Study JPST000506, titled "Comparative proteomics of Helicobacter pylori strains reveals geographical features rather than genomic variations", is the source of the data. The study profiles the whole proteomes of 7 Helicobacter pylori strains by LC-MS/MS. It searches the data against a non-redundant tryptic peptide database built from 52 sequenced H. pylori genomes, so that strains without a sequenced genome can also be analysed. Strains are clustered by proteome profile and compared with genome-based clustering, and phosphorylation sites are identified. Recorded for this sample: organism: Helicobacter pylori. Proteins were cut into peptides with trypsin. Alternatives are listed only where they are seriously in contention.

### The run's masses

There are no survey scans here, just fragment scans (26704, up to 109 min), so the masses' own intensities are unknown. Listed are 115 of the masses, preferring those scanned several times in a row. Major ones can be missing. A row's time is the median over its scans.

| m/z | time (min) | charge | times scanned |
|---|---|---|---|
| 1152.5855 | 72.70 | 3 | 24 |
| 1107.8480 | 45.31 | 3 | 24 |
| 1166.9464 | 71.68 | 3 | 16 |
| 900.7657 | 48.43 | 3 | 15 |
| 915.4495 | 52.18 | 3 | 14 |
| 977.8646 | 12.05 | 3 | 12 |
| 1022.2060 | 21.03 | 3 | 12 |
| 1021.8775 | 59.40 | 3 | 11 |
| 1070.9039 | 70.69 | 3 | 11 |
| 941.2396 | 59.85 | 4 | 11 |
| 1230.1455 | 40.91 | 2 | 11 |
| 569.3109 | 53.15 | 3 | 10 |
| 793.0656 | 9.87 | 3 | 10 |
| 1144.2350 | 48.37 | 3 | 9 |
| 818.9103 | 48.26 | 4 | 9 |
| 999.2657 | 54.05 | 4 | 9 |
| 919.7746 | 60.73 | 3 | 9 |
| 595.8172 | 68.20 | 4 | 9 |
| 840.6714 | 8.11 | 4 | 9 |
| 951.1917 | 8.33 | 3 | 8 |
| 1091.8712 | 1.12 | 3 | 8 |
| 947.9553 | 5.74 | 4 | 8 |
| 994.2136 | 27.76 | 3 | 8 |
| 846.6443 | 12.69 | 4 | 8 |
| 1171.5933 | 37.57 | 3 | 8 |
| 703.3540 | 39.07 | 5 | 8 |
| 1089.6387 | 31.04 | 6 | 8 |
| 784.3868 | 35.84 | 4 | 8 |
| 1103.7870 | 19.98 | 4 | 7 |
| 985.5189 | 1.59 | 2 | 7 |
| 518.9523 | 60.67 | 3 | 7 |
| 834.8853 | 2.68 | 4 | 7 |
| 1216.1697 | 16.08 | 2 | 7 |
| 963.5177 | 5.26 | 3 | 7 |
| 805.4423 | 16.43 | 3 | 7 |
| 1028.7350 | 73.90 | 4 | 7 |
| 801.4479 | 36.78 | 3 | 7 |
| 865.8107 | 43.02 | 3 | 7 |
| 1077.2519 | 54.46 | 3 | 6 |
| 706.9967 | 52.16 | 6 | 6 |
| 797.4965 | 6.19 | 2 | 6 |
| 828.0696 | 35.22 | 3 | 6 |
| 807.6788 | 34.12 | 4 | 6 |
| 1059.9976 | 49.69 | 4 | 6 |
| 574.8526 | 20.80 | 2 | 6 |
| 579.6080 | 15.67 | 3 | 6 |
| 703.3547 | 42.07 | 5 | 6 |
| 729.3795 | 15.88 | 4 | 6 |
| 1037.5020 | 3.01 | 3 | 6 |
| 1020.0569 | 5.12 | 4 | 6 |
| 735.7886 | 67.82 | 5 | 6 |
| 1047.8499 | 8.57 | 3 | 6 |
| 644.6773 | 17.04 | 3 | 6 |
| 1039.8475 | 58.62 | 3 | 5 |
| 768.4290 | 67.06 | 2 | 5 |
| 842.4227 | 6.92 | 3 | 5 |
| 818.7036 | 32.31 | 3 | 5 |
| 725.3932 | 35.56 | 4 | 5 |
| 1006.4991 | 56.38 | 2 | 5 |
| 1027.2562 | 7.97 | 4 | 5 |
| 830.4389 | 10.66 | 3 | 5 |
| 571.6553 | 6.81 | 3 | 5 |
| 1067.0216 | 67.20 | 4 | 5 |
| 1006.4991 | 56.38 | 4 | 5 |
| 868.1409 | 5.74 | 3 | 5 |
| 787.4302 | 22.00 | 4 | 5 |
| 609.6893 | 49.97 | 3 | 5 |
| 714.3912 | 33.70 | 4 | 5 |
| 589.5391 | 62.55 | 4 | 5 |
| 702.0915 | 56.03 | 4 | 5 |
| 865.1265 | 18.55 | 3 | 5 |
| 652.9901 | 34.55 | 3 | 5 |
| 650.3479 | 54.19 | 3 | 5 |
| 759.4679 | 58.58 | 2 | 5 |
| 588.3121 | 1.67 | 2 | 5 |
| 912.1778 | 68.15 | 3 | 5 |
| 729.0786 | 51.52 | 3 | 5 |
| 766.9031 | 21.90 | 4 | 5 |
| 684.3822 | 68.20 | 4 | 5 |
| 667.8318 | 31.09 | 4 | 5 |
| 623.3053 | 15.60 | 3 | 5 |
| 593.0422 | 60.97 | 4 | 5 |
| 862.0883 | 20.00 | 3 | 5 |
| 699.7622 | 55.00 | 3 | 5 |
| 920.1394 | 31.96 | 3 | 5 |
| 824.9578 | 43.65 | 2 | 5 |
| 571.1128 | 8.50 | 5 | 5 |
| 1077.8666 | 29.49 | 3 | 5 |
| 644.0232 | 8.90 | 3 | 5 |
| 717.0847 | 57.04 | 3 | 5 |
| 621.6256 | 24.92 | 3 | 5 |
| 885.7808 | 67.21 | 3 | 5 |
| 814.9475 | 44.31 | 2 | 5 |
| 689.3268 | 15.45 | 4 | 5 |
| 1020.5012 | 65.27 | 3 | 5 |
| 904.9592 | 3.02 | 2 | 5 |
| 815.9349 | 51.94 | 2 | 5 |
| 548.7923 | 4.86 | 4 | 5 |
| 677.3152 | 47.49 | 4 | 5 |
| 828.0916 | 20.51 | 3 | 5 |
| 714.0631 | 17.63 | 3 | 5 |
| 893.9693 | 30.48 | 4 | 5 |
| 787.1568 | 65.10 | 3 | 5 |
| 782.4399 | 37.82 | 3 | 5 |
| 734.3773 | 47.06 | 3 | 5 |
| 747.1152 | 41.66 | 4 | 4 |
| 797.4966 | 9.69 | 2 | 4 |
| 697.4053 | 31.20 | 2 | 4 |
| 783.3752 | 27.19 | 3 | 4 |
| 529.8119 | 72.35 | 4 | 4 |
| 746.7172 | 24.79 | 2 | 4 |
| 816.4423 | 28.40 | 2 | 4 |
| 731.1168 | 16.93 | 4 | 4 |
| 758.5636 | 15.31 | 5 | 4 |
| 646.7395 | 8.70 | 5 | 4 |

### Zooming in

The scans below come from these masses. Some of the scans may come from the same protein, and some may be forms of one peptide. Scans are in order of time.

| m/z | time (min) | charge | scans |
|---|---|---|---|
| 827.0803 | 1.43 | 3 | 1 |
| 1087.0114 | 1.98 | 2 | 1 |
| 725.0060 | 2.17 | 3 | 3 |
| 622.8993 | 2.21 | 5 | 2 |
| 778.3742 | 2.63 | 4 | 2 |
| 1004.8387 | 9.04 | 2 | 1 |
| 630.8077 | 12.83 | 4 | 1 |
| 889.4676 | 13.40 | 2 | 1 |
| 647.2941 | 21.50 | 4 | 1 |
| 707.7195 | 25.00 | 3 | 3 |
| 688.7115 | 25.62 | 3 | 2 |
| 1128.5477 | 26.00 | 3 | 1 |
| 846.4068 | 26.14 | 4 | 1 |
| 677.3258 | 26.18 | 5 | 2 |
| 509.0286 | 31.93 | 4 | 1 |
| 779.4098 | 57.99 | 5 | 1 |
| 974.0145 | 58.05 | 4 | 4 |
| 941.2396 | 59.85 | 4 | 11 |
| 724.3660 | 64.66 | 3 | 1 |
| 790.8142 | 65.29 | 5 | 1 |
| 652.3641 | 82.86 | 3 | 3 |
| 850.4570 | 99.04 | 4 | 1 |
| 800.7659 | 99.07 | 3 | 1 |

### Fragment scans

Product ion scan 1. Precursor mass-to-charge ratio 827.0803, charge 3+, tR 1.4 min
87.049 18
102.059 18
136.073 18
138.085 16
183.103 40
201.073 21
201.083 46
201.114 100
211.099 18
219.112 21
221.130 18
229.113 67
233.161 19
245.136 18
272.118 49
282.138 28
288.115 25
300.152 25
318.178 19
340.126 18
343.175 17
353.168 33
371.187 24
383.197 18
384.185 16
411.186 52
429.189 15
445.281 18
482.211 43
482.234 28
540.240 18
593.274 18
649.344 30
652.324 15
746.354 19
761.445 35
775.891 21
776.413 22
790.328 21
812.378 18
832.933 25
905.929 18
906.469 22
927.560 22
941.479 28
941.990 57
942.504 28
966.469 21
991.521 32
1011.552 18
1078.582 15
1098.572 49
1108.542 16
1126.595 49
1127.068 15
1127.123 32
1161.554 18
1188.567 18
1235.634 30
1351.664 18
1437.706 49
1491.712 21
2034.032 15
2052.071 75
Fragment matches:
m/z 761.445: y7
m/z 1011.552: y9
m/z 1098.572: y10
m/z 1235.634: y11
m/z 1437.706: y13
m/z 775.891: y14²⁺
m/z 941.479: y17²⁺
m/z 2052.071: y19
m/z 300.152: b3
m/z 2034.032: y19-H2O
m/z 411.186: b4-NH3
m/z 482.234: b5-NH3
m/z 652.324: b7-NH3
m/z 340.126: internal SDH
m/z 445.281: internal AFLL
m/z 136.073: Y immonium
Match: EVAQAVAFLLSDHSSYITGETLK (0.90)
From: 3-oxoacyl-[acyl-carrier-protein] reductase (B0X56_05405, A0ABD6QWJ9)

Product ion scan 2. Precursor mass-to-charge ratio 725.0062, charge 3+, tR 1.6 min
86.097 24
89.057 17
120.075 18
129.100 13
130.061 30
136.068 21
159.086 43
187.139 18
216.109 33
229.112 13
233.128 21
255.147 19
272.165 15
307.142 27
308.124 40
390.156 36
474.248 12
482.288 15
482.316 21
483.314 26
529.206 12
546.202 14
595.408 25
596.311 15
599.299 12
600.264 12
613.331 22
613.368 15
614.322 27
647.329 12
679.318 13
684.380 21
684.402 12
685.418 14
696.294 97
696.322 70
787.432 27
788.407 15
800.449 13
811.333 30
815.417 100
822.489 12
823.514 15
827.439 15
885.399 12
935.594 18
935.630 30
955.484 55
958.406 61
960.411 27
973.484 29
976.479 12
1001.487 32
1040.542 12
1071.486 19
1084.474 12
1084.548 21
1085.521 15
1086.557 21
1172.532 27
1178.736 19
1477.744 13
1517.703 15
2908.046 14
Fragment matches:
m/z 307.142: y2
m/z 696.294: y5
m/z 811.333: y6
m/z 958.406: y7
m/z 1071.486: y8
m/z 1172.532: y9
m/z 613.331: b5
m/z 684.380: b6
m/z 815.417: b7
m/z 1001.487: b8
m/z 596.311: b5-NH3
m/z 1085.521: b9-NH3
m/z 599.299: b10-H2O²⁺
m/z 86.097: L/I immonium
Match: RVLEDAMWTLFDPYEC[Carbamidomethyl]K (0.99)
From: Ribonucleoside-diphosphate reductase subunit alpha (nrdA, Q9ZLF9)

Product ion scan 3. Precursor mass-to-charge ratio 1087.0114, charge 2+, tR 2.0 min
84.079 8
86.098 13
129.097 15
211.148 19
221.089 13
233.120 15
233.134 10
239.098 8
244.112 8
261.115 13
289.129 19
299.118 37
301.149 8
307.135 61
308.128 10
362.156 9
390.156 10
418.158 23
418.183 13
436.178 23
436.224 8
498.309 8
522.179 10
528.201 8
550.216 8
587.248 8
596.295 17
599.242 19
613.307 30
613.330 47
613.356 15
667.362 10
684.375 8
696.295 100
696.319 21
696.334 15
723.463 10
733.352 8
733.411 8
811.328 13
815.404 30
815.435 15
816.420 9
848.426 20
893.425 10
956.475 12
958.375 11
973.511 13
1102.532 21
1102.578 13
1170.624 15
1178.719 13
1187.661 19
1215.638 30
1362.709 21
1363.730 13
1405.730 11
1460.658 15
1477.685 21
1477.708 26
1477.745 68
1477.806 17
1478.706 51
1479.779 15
The same neutral mass as scan 2, at another charge and at about the same time. Shared peaks include that scan's b5, b6, b7, y5 and y6.
Fragment matches:
m/z 436.178: y3
m/z 599.242: y4
m/z 696.295: y5
m/z 811.328: y6
m/z 498.309: b4
m/z 613.330: b5
m/z 684.375: b6
m/z 815.404: b7
m/z 1102.532: b9
m/z 1215.638: b10
m/z 1362.709: b11
m/z 1477.708: b12
m/z 418.183: y3-H2O
m/z 596.295: b5-NH3
m/z 86.098: L/I immonium
Match: RVLEDAMWTLFDPYEC[Carbamidomethyl]K (0.99)
From: Ribonucleoside-diphosphate reductase subunit alpha (nrdA, Q9ZLF9)

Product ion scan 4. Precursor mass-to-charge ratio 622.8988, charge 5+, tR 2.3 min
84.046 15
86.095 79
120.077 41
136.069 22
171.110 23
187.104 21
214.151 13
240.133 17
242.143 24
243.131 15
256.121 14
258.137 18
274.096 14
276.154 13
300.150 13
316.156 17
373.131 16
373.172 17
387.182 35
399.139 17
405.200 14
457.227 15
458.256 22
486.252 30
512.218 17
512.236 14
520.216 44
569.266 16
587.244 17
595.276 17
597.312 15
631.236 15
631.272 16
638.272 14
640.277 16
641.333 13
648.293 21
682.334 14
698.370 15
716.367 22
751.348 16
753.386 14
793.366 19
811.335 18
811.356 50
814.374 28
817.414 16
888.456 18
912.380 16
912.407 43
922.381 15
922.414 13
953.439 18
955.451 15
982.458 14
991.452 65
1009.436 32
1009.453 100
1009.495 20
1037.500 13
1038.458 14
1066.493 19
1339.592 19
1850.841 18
Fragment matches:
m/z 276.154: y2
m/z 405.200: y3
m/z 520.216: y4
m/z 648.293: y5
m/z 811.356: y6
m/z 912.407: y7
m/z 1009.453: y8
m/z 1339.592: y11
m/z 1850.841: y15
m/z 982.458: y16²⁺
m/z 171.110: b2
m/z 300.150: b3
m/z 387.182: b4
m/z 486.252: b5
m/z 631.272: y5-NH3
m/z 991.452: y8-H2O
m/z 716.367: b7-H2O
m/z 817.414: b8-H2O
m/z 888.456: b9-H2O
m/z 1037.500: p³⁺
m/z 373.172: internal GESV
m/z 84.046: E-H2O immonium
m/z 86.095: L/I immonium
Match: IGESVFTTAIQIC[Carbamidomethyl]THLGC[Carbamidomethyl]IPTYQDEEK (0.99)
From: Ubiquinol cytochrome C oxidoreductase (AA973_06480, A0A1A9HCZ4)

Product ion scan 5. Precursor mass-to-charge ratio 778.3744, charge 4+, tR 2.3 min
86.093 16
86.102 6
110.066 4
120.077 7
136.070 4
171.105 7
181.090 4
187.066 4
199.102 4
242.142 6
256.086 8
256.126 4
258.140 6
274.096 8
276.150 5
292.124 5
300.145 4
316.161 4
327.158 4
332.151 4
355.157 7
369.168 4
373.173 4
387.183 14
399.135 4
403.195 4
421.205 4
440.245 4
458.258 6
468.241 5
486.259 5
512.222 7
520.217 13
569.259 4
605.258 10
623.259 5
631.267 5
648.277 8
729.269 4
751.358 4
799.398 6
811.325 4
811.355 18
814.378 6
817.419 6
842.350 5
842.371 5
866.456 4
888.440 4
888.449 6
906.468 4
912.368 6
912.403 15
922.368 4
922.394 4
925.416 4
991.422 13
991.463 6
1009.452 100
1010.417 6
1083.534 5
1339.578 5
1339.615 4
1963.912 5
The same neutral mass as scan 4, in a different charge state and at about the same time. Recurring here: that scan's b4, b5, y4, y6, y7, y8 and y11.
Fragment matches:
m/z 520.217: y4
m/z 648.277: y5
m/z 811.355: y6
m/z 912.403: y7
m/z 1009.452: y8
m/z 1339.578: y11
m/z 1963.912: y16
m/z 387.183: b4
m/z 486.259: b5
m/z 906.468: b9
m/z 631.267: y5-NH3
m/z 991.422: y8-H2O
m/z 468.241: b5-H2O
m/z 817.419: b8-H2O
m/z 888.449: b9-H2O
m/z 373.173: internal GESV
m/z 605.258: internal PTYQD
Match: IGESVFTTAIQIC[Carbamidomethyl]THLGC[Carbamidomethyl]IPTYQDEEK (0.90)
From: Ubiquinol cytochrome C oxidoreductase (AA973_06480, A0A1A9HCZ4)

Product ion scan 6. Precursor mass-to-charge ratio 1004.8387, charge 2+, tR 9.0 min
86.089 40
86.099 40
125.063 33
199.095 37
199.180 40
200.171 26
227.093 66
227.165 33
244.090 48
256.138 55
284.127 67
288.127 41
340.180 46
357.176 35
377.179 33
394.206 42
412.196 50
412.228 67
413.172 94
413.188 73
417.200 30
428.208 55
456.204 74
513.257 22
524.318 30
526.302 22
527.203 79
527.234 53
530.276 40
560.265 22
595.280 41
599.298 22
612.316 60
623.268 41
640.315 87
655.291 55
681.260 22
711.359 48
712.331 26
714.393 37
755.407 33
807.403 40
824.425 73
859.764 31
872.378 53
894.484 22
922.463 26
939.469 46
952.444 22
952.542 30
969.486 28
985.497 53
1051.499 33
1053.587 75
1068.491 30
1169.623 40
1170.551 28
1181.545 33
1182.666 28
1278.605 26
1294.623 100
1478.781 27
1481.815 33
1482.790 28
Fragment matches: none
Match: no confident match

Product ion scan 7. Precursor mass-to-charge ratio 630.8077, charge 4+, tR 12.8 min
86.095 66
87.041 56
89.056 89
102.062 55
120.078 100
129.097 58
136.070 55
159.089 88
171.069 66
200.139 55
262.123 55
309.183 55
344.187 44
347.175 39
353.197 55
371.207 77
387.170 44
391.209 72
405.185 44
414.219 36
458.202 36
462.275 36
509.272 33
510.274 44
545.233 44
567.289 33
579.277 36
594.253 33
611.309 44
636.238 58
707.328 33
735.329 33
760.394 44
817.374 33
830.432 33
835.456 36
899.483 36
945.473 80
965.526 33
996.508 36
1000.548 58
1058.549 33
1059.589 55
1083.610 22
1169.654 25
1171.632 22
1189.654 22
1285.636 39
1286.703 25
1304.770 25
Fragment matches:
m/z 830.432: y8
m/z 945.473: y9
m/z 1058.549: y10
m/z 1171.632: y11
m/z 391.209: y11³⁺
m/z 405.185: b3
m/z 636.238: b5
m/z 387.170: b3-H2O
m/z 458.202: b4-H2O
m/z 86.095: L/I immonium
m/z 159.089: W immonium
Match: EFQAC[Carbamidomethyl]VSWNINLLDSLTHASSK (0.90)
From: Thiaminase II (tenA, A0A7K1NZY0)

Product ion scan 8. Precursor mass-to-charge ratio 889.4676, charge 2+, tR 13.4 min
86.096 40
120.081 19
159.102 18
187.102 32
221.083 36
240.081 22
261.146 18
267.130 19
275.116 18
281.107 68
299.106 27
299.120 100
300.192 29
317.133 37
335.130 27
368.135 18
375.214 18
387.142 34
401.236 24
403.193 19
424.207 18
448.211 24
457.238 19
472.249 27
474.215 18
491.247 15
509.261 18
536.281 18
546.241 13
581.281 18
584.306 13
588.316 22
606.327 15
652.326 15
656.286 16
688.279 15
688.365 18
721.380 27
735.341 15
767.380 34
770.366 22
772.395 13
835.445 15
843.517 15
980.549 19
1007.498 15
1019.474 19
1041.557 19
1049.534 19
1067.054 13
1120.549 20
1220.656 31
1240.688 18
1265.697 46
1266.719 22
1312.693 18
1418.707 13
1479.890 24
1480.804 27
Fragment matches: none
Match: no confident match

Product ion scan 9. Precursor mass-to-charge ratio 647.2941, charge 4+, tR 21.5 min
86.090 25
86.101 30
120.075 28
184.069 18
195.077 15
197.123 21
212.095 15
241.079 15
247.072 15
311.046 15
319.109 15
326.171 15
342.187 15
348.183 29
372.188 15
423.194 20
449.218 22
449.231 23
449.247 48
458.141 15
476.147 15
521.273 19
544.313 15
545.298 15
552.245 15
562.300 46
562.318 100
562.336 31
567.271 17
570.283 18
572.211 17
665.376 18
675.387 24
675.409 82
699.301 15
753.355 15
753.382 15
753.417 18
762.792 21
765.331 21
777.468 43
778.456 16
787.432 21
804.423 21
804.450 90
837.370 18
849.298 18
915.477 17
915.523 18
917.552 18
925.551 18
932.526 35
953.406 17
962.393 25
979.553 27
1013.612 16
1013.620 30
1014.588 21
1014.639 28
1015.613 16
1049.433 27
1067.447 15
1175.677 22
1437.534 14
Fragment matches: none
Match: none found

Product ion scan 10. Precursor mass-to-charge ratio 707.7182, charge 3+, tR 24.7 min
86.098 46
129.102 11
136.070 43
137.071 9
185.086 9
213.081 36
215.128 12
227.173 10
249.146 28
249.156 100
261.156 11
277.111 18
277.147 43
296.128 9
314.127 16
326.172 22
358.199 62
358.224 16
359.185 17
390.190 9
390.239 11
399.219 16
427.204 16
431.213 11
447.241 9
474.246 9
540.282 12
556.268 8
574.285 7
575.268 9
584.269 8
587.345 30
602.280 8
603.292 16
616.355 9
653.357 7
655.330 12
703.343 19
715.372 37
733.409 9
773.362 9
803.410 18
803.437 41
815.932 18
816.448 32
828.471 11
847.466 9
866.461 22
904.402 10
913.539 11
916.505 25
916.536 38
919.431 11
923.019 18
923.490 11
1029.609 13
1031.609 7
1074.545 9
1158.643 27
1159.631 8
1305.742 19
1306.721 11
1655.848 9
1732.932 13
Fragment matches:
m/z 587.345: y5
m/z 803.437: y7
m/z 916.505: y8
m/z 1029.609: y9
m/z 1158.643: y10
m/z 653.357: y11²⁺
m/z 815.932: y14²⁺
m/z 866.461: y15²⁺
m/z 923.019: y16²⁺
m/z 390.239: b3
m/z 816.448: b7
m/z 129.102: y1-H2O
m/z 1074.545: b9-H2O
m/z 249.156: a2
m/z 326.172: internal PDI
m/z 431.213: internal LSET
m/z 602.280: internal PDIFE
m/z 715.372: internal PDIFEI
m/z 86.098: L/I immonium
Match: YILTPDIFEILSETK[Carbamidomethyl]PGK (0.50); YILTPDIFEILSETKPGK[Carbamidomethyl] (0.10)
The fragments leave the site open.
From: UTP--glucose-1-phosphate uridylyltransferase (B0X56_05955, A0ABD6QVX9), if the peptide is right

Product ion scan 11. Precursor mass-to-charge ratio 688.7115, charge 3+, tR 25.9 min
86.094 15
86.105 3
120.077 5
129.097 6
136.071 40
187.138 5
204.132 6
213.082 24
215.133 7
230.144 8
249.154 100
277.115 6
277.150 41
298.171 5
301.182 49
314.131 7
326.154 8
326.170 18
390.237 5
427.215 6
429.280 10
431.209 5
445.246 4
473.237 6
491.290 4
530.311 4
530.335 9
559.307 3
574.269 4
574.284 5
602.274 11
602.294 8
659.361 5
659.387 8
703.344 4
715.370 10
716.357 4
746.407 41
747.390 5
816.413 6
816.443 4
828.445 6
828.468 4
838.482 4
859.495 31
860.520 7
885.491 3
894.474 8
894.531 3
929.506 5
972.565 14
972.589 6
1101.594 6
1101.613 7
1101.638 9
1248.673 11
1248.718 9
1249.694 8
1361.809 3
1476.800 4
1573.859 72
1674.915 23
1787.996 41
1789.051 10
Fragment matches:
m/z 204.132: y2
m/z 301.182: y3
m/z 429.280: y4
m/z 530.335: y5
m/z 659.361: y6
m/z 746.407: y7
m/z 859.495: y8
m/z 972.565: y9
m/z 1101.613: y10
m/z 1248.673: y11
m/z 1476.800: y13
m/z 1573.859: y14
m/z 1674.915: y15
m/z 1787.996: y16
m/z 277.150: b2
m/z 390.237: b3
m/z 491.290: b4
m/z 816.443: b7
m/z 885.491: y16-H2O²⁺
m/z 277.115: internal FE
m/z 326.170: internal PDI
m/z 427.215: internal LTPD
m/z 431.209: internal LSET
m/z 473.237: internal PDIF
m/z 86.094: L/I immonium
Match: YILTPDIFEILSETKPGK (0.99)
From: UTP--glucose-1-phosphate uridylyltransferase (B0X56_05955, A0ABD6QVX9)

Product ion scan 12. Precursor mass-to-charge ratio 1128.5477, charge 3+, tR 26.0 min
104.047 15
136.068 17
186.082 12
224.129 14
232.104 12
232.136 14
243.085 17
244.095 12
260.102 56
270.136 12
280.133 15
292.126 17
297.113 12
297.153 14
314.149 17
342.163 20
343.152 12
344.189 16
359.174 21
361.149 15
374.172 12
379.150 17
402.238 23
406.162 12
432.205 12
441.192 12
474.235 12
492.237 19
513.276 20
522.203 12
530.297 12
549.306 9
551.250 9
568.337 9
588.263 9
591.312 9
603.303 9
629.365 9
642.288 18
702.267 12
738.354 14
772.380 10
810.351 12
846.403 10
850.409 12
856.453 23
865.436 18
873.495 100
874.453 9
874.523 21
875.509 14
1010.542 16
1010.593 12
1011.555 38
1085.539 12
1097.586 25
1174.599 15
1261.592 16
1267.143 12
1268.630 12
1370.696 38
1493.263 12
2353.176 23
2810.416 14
Fragment matches:
m/z 530.297: y5
m/z 629.365: y6
m/z 873.495: y8
m/z 1010.542: y9
m/z 1097.586: y10
m/z 549.306: y10²⁺
m/z 1370.696: y12
m/z 260.102: b2
m/z 359.174: b3
m/z 850.409: b7
m/z 513.276: y5-NH3
m/z 856.453: y8-NH3
Match: MQVSQYLYENAQSIWGDC[Carbamidomethyl]ISHPFVQGIGR (0.75); MQVSQYLYQNAQSIWGDC[Carbamidomethyl]ISHPFVQGIGR as its M+1 isotope (0.10)
Different peptides fit this precursor.
From: a variant or close relative of Thiaminase II (tenA, A0A7K1NZY0), if the peptide is right

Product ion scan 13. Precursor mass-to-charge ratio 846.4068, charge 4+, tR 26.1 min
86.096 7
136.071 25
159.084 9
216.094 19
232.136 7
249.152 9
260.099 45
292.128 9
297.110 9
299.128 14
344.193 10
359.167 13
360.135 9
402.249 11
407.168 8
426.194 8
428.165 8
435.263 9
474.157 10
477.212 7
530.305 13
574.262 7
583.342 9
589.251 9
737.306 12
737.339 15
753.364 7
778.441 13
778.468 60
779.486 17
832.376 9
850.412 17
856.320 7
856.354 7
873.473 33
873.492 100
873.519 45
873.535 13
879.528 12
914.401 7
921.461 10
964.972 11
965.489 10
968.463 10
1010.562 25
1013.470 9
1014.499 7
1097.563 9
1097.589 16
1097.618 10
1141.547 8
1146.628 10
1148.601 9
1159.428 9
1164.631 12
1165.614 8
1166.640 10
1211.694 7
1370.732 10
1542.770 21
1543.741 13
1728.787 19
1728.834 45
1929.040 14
Fragment matches:
m/z 232.136: y2
m/z 402.249: y4
m/z 530.305: y5
m/z 873.492: y8
m/z 1010.562: y9
m/z 1097.589: y10
m/z 1542.770: y14
m/z 1728.834: y15
m/z 921.461: y16²⁺
m/z 964.972: y17²⁺
m/z 574.262: b5
m/z 737.339: b6
m/z 850.412: b7
m/z 1013.470: b8
m/z 1141.547: b9
m/z 477.212: internal YQNA
m/z 86.096: L/I immonium
Match: MQVSQYLYQNAQSIWGDC[Carbamidomethyl]ISHPFVQGIGR (0.99)
From: a variant or close relative of Thiaminase II (tenA, A0A7K1NZY0)

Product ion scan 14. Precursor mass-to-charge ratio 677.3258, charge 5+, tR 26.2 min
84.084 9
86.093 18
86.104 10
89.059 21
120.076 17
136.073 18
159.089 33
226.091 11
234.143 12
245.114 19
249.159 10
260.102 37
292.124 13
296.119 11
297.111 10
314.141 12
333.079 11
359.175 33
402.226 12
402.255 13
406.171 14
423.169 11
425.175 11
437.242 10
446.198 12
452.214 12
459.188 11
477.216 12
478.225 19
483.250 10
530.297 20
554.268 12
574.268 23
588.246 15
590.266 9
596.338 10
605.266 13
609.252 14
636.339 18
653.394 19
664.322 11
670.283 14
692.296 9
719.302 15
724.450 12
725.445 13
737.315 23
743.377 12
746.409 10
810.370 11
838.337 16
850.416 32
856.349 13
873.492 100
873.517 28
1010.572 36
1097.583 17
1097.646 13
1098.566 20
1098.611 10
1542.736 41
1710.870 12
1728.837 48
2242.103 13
Same neutral mass as scan 13, at another charge and at about the same time. Shared peaks include that scan's b5, b7, y5, y8, y9, y10, y14 and y15.
Fragment matches:
m/z 530.297: y5
m/z 873.492: y8
m/z 1010.572: y9
m/z 1097.583: y10
m/z 743.377: y13²⁺
m/z 1542.736: y14
m/z 1728.837: y15
m/z 2242.103: y20
m/z 260.102: b2
m/z 359.175: b3
m/z 446.198: b4
m/z 574.268: b5
m/z 737.315: b6
m/z 850.416: b7
m/z 406.171: internal YQN
m/z 159.089: W immonium
Match: MQVSQYLYQNAQSIWGDC[Carbamidomethyl]ISHPFVQGIGR (0.99)
From: a variant or close relative of Thiaminase II (tenA, A0A7K1NZY0)

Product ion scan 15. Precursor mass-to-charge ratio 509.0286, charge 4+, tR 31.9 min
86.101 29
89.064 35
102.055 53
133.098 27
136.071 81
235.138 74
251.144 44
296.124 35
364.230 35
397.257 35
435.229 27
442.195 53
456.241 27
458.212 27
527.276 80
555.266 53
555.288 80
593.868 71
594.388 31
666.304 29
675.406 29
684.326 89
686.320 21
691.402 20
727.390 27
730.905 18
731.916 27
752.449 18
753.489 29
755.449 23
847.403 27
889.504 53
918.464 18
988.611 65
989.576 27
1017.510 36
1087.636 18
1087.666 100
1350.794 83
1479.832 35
Fragment matches:
m/z 397.257: y3
m/z 988.611: y8
m/z 1087.666: y9
m/z 593.868: y10²⁺
m/z 675.406: y11²⁺
m/z 889.504: y15²⁺
m/z 442.195: b5
m/z 555.288: b6
m/z 684.326: b7
m/z 847.403: b8
m/z 666.304: b7-H2O
m/z 102.055: E immonium
Match: APSEGIEYVVVHELLHLK (0.90)
From: M48 family metallopeptidase (EGM89_02985, A0AB74KN37)

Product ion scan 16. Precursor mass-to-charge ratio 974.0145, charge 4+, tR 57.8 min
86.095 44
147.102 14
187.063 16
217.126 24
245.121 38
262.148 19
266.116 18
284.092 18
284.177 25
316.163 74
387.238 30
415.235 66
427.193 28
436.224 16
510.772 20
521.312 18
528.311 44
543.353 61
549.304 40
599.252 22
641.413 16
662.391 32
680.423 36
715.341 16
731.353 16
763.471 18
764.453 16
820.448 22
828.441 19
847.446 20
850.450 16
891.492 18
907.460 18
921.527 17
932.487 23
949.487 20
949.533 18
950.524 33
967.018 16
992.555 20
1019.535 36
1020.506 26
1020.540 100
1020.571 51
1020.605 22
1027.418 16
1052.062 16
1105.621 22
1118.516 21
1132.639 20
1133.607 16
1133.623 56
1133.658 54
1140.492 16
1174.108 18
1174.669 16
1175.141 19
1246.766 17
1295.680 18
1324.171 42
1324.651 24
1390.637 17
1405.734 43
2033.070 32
Fragment matches:
m/z 543.353: y5
m/z 932.487: y8
m/z 1019.535: y9
m/z 1405.734: y12
m/z 1052.062: y19²⁺
m/z 1174.108: y21²⁺
m/z 1324.171: y24²⁺
m/z 436.224: b5
m/z 549.304: b6
m/z 662.391: b7
m/z 820.448: b9
m/z 949.487: b10
m/z 1020.540: b11
m/z 510.772: b11²⁺
m/z 1133.623: b12
m/z 521.312: a6
m/z 316.163: internal PFA
m/z 528.311: internal PFAVI
m/z 86.095: L/I immonium
Match: GLGHAILTGEALIGNEPFAVILADDLC[Carbamidomethyl]ISHDHPSVLK (0.90)
From: UTP--glucose-1-phosphate uridylyltransferase (B0X56_05955, A0ABD6QVX9)

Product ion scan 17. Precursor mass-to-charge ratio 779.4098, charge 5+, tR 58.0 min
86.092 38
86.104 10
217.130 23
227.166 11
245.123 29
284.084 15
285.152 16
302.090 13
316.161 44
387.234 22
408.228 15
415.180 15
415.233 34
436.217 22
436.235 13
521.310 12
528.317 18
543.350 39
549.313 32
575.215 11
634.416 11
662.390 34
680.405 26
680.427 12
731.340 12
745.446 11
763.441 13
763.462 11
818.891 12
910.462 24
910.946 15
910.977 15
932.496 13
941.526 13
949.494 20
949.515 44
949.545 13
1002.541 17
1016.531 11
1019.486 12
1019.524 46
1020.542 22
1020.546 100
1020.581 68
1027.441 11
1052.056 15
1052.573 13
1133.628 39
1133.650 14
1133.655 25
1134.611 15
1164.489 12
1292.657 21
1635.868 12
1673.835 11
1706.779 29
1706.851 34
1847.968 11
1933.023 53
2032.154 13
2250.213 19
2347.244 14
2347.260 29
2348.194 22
The same neutral mass as scan 16, in a different charge state and at about the same time. The peaks in common include scan 16's b6, b7, b11, b12, y5, y8, y9 and y19²⁺.
Fragment matches:
m/z 543.350: y5
m/z 680.405: y6
m/z 932.496: y8
m/z 1019.524: y9
m/z 1292.657: y11
m/z 910.462: y16²⁺
m/z 1933.023: y17
m/z 1016.531: y18²⁺
m/z 1052.056: y19²⁺
m/z 2347.244: y21
m/z 436.235: b5
m/z 549.313: b6
m/z 662.390: b7
m/z 763.441: b8
m/z 949.515: b10
m/z 1020.546: b11
m/z 1133.628: b12
m/z 745.446: b8-H2O
m/z 1002.541: b11-H2O
m/z 415.180: internal LADD
m/z 415.233: internal PFAV
m/z 528.317: internal PFAVI
Match: GLGHAILTGEALIGNEPFAVILADDLC[Carbamidomethyl]ISHDHPSVLK (0.90)
From: UTP--glucose-1-phosphate uridylyltransferase (B0X56_05955, A0ABD6QVX9)

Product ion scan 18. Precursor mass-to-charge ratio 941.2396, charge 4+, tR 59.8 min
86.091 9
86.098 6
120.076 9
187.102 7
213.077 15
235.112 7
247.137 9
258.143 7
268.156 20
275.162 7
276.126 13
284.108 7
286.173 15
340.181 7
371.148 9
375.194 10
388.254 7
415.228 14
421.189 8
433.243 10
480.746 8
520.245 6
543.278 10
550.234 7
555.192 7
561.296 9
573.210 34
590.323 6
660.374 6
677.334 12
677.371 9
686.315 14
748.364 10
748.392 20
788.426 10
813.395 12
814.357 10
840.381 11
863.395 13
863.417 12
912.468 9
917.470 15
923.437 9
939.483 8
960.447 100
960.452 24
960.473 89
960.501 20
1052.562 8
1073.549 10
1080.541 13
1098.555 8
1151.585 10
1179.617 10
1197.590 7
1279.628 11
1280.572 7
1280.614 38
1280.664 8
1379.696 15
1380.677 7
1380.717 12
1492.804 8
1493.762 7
Fragment matches:
m/z 388.254: y3
m/z 590.323: y5
m/z 677.334: y6
m/z 748.392: y7
m/z 863.417: y8
m/z 960.473: y9
m/z 1073.549: y10
m/z 286.173: b3
m/z 660.374: b6
m/z 1098.555: b10
m/z 258.143: y2-NH3
m/z 1080.541: b10-H2O
m/z 1179.617: b11-H2O
m/z 1279.628: b23-H2O²⁺
m/z 433.243: internal SVVF
m/z 86.098: L/I immonium
Match: VSVVFQSFGFVPIETPHLEYAEVLLPDASSDIQK (0.90)
From: a variant or close relative of Histidine--tRNA ligase (hisS, Q9ZK27)

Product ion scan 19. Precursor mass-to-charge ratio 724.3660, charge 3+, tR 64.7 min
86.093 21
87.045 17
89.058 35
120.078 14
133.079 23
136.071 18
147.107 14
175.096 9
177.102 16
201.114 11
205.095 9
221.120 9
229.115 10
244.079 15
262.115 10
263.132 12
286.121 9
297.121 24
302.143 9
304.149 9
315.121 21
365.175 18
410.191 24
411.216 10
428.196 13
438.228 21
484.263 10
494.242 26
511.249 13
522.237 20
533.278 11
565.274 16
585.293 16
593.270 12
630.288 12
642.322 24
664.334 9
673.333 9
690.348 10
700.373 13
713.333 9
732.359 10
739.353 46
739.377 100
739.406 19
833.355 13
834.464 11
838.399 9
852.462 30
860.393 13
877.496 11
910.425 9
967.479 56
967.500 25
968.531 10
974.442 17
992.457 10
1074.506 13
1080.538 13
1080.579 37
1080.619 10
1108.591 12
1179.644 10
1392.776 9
Fragment matches:
m/z 438.228: y4
m/z 585.293: y5
m/z 642.322: y6
m/z 739.377: y7
m/z 852.462: y8
m/z 967.479: y9
m/z 1080.579: y10
m/z 1179.644: y11
m/z 630.288: b6
m/z 992.457: b9
m/z 297.121: b3-H2O
m/z 713.333: b7-H2O
m/z 860.393: b8-H2O
m/z 974.442: b9-H2O
m/z 1074.506: b10-NH3
m/z 522.237: internal PGFGY
m/z 593.270: internal PGFGYA
m/z 120.078: F immonium
Match: ENALMATFNVIDLPGFGYAK (0.85); ENALTTTFNVIDLPGFGYAK (0.05)
Different peptides fit this precursor.
From: Probable GTP-binding protein EngB (engB, A0A7K1NZ81)

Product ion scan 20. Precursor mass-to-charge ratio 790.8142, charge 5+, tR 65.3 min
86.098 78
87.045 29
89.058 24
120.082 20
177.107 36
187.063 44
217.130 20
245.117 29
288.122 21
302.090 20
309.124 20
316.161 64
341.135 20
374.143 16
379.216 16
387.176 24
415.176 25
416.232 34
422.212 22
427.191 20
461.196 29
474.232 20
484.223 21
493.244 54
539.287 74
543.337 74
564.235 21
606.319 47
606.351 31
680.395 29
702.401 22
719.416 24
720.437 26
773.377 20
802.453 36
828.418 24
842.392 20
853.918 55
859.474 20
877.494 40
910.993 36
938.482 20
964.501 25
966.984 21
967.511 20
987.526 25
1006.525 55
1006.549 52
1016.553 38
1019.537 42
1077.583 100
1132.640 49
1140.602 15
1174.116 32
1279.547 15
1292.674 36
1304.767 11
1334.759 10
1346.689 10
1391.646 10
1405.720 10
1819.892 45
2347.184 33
Fragment matches:
m/z 1019.537: y9
m/z 1405.720: y12
m/z 853.918: y15²⁺
m/z 1819.892: y16
m/z 966.984: y17²⁺
m/z 2347.184: y21
m/z 1174.116: y21²⁺
m/z 422.212: b4
m/z 493.244: b5
m/z 719.416: b7
m/z 877.494: b9
m/z 1006.525: b10
m/z 1077.583: b11
m/z 539.287: b11²⁺
m/z 802.453: b8-H2O
m/z 859.474: b9-H2O
m/z 86.098: L/I immonium
m/z 120.082: F immonium
Match: [Carbamidomethyl]-GLGHAILTGEALIGNEPFAVILADDLC[Carbamidomethyl]ISHDHPSVLK (0.30); GLGH[Carbamidomethyl]AILTGEALIGNEPFAVILADDLC[Carbamidomethyl]ISHDHPSVLK (0.05)
The fragments leave the site open.
From: UTP--glucose-1-phosphate uridylyltransferase (B0X56_05955, A0ABD6QVX9), if the peptide is right

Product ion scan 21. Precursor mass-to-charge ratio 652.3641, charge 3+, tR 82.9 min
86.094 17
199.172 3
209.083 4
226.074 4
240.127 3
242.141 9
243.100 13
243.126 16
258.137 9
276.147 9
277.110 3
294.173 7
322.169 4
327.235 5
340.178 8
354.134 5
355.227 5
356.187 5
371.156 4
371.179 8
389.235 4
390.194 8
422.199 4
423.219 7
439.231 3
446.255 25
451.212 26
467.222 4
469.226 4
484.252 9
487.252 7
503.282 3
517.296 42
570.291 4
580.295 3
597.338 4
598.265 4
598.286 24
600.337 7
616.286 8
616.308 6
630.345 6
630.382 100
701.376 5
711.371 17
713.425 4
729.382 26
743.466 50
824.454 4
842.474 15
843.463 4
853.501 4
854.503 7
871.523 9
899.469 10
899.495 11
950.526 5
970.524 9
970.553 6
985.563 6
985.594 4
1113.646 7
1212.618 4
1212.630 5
Fragment matches:
m/z 389.235: y3
m/z 446.255: y4
m/z 517.296: y5
m/z 630.382: y6
m/z 743.466: y7
m/z 871.523: y8
m/z 985.563: y9
m/z 1113.646: y11
m/z 469.226: b4
m/z 616.308: b5
m/z 729.382: b6
m/z 842.474: b7
m/z 899.495: b8
m/z 970.524: b9
m/z 1212.630: b11
m/z 853.501: y8-H2O
m/z 854.503: y8-NH3
m/z 451.212: b4-H2O
m/z 598.286: b5-H2O
m/z 711.371: b6-H2O
m/z 824.454: b7-H2O
m/z 487.252: internal PLEF
m/z 600.337: internal PLEFI
m/z 713.425: internal PLEFII
m/z 86.094: L/I immonium
Match: EPLEFIIGANQIIAGLEK (0.99)
From: Peptidyl-prolyl cis-trans isomerase (EGM89_04615, A0AB74KLW6)

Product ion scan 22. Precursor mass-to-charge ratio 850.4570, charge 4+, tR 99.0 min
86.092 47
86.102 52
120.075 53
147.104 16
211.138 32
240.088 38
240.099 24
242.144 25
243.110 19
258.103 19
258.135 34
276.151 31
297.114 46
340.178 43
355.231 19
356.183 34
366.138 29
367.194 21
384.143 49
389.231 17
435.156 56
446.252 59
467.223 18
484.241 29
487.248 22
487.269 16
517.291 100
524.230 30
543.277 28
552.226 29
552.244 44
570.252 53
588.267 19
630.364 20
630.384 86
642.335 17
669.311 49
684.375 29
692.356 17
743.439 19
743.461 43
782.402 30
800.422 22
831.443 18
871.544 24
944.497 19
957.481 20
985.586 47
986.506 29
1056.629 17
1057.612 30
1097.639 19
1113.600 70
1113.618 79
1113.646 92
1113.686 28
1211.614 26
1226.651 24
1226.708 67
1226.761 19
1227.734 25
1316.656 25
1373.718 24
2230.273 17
Compared with scan 21, this peptide measures about 1443.73 Da heavier. Shared peaks include scan 21's y5, y6 and y7.
Fragment matches:
m/z 276.151: y2
m/z 517.291: y5
m/z 630.384: y6
m/z 743.461: y7
m/z 985.586: y9
m/z 1113.618: y11
m/z 1226.708: y12
m/z 588.267: b6
m/z 800.422: b8
m/z 1316.656: b13
m/z 240.099: b2-H2O
m/z 297.114: b3-H2O
m/z 570.252: b6-H2O
m/z 669.311: b7-H2O
m/z 782.402: b8-H2O
m/z 1211.614: b12-H2O
m/z 243.110: internal GAN
Match: EQGSSVVLDSNISKEPLEFIIGANQIIAGLEK (0.90)
From: Peptidyl-prolyl cis-trans isomerase (EGM89_04615, A0AB74KLW6)

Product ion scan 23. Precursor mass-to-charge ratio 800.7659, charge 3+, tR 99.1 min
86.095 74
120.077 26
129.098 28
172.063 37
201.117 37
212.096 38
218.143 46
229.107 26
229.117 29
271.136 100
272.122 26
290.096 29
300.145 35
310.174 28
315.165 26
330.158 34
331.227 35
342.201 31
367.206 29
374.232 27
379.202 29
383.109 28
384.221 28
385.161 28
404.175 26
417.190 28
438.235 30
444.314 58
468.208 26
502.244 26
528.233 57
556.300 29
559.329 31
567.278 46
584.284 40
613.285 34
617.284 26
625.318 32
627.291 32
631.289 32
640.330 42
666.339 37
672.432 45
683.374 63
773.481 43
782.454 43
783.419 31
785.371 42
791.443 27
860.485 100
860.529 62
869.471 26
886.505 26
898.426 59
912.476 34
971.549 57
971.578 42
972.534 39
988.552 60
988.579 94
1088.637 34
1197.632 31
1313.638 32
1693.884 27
Fragment matches:
m/z 271.136: b3
m/z 384.221: b4
m/z 683.374: b7
m/z 782.454: b8
m/z 1313.638: b13
m/z 438.235: b5-NH3
m/z 567.278: b6-NH3
m/z 666.339: b7-NH3
m/z 86.095: L/I immonium
Match: NGVLAEVVESSDLVQ[Deamidated]SAIDLIVK as its M+1 isotope (0.20); NGVLAEVVESSDLVQSAIDLIVK as its M+2 isotope (0.15); N[Deamidated]GVLAEVVESSDLVQSAIDLIVK as its M+1 isotope (0.10)
The extra dalton could be deamidation or an isotope peak.
From: Aminopeptidase HP_1037 (HP_1037, O25681), if the peptide is right

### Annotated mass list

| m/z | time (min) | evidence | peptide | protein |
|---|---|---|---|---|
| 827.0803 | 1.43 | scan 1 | EVAQAVAFLLSDHSSYITGETLK | 3-oxoacyl-[acyl-carrier-protein] reductase (A0ABD6QWJ9) |
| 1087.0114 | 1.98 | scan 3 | RVLEDAMWTLFDPYEC[Carbamidomethyl]K | nrdA |
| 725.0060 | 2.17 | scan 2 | RVLEDAMWTLFDPYEC[Carbamidomethyl]K | nrdA |
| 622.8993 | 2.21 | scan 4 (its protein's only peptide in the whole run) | IGESVFTTAIQIC[Carbamidomethyl]THLGC[Carbamidomethyl]IPTYQDEEK | Ubiquinol cytochrome C oxidoreductase (A0A1A9HCZ4) (rests on one peptide) |
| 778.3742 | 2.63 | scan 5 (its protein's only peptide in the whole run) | IGESVFTTAIQIC[Carbamidomethyl]THLGC[Carbamidomethyl]IPTYQDEEK | Ubiquinol cytochrome C oxidoreductase (A0A1A9HCZ4) (rests on one peptide) |
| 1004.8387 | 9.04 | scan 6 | unlabelled | - |
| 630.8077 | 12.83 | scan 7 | EFQAC[Carbamidomethyl]VSWNINLLDSLTHASSK | tenA |
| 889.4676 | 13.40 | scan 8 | unlabelled | - |
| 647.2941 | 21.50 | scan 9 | unlabelled | - |
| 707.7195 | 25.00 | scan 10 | YILTPDIFEILSETK[Carbamidomethyl]PGK (uncertain) | UTP--glucose-1-phosphate uridylyltransferase (A0ABD6QVX9), if the peptide is right |
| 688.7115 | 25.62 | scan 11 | YILTPDIFEILSETKPGK | UTP--glucose-1-phosphate uridylyltransferase (A0ABD6QVX9) |
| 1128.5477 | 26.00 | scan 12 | MQVSQYLYENAQSIWGDC[Carbamidomethyl]ISHPFVQGIGR (uncertain) | a variant or close relative of tenA, if the peptide is right |
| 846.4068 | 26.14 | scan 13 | MQVSQYLYQNAQSIWGDC[Carbamidomethyl]ISHPFVQGIGR | a variant or close relative of tenA |
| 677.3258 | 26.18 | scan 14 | MQVSQYLYQNAQSIWGDC[Carbamidomethyl]ISHPFVQGIGR | a variant or close relative of tenA |
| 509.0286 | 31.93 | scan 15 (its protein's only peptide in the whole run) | APSEGIEYVVVHELLHLK | M48 family metallopeptidase (A0AB74KN37) (rests on one peptide) |
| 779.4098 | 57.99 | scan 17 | GLGHAILTGEALIGNEPFAVILADDLC[Carbamidomethyl]ISHDHPSVLK | UTP--glucose-1-phosphate uridylyltransferase (A0ABD6QVX9) |
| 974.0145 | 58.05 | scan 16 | GLGHAILTGEALIGNEPFAVILADDLC[Carbamidomethyl]ISHDHPSVLK | UTP--glucose-1-phosphate uridylyltransferase (A0ABD6QVX9) |
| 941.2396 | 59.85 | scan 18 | VSVVFQSFGFVPIETPHLEYAEVLLPDASSDIQK | a variant or close relative of hisS |
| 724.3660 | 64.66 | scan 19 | ENALMATFNVIDLPGFGYAK | engB |
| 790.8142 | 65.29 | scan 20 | [Carbamidomethyl]-GLGHAILTGEALIGNEPFAVILADDLC[Carbamidomethyl]ISHDHPSVLK (only a guess) | UTP--glucose-1-phosphate uridylyltransferase (A0ABD6QVX9), if the peptide is right |
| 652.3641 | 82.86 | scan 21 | EPLEFIIGANQIIAGLEK | Peptidyl-prolyl cis-trans isomerase (A0AB74KLW6) |
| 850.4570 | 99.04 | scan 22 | EQGSSVVLDSNISKEPLEFIIGANQIIAGLEK | Peptidyl-prolyl cis-trans isomerase (A0AB74KLW6) |
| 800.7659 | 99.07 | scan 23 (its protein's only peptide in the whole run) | NGVLAEVVESSDLVQ[Deamidated]SAIDLIVK as its M+1 isotope (only a guess) | HP_1037, if the peptide is right (rests on one peptide) |

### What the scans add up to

- Scans 7, 13 and 14: 2 peptides of Thiaminase II (tenA, A0A7K1NZY0) or of its close relatives. Scan 12 may belong here too.
- Scans 11, 16 and 17: 2 peptides of UTP--glucose-1-phosphate uridylyltransferase (B0X56_05955, A0ABD6QVX9). These scans cover residues 107-143 and 207-224 of its 273 residues. Scans 10 and 20 may belong here too.
- Scans 21 and 22: 2 peptides of Peptidyl-prolyl cis-trans isomerase (EGM89_04615, A0AB74KLW6). These scans cover residues 21-52 of its 185 residues.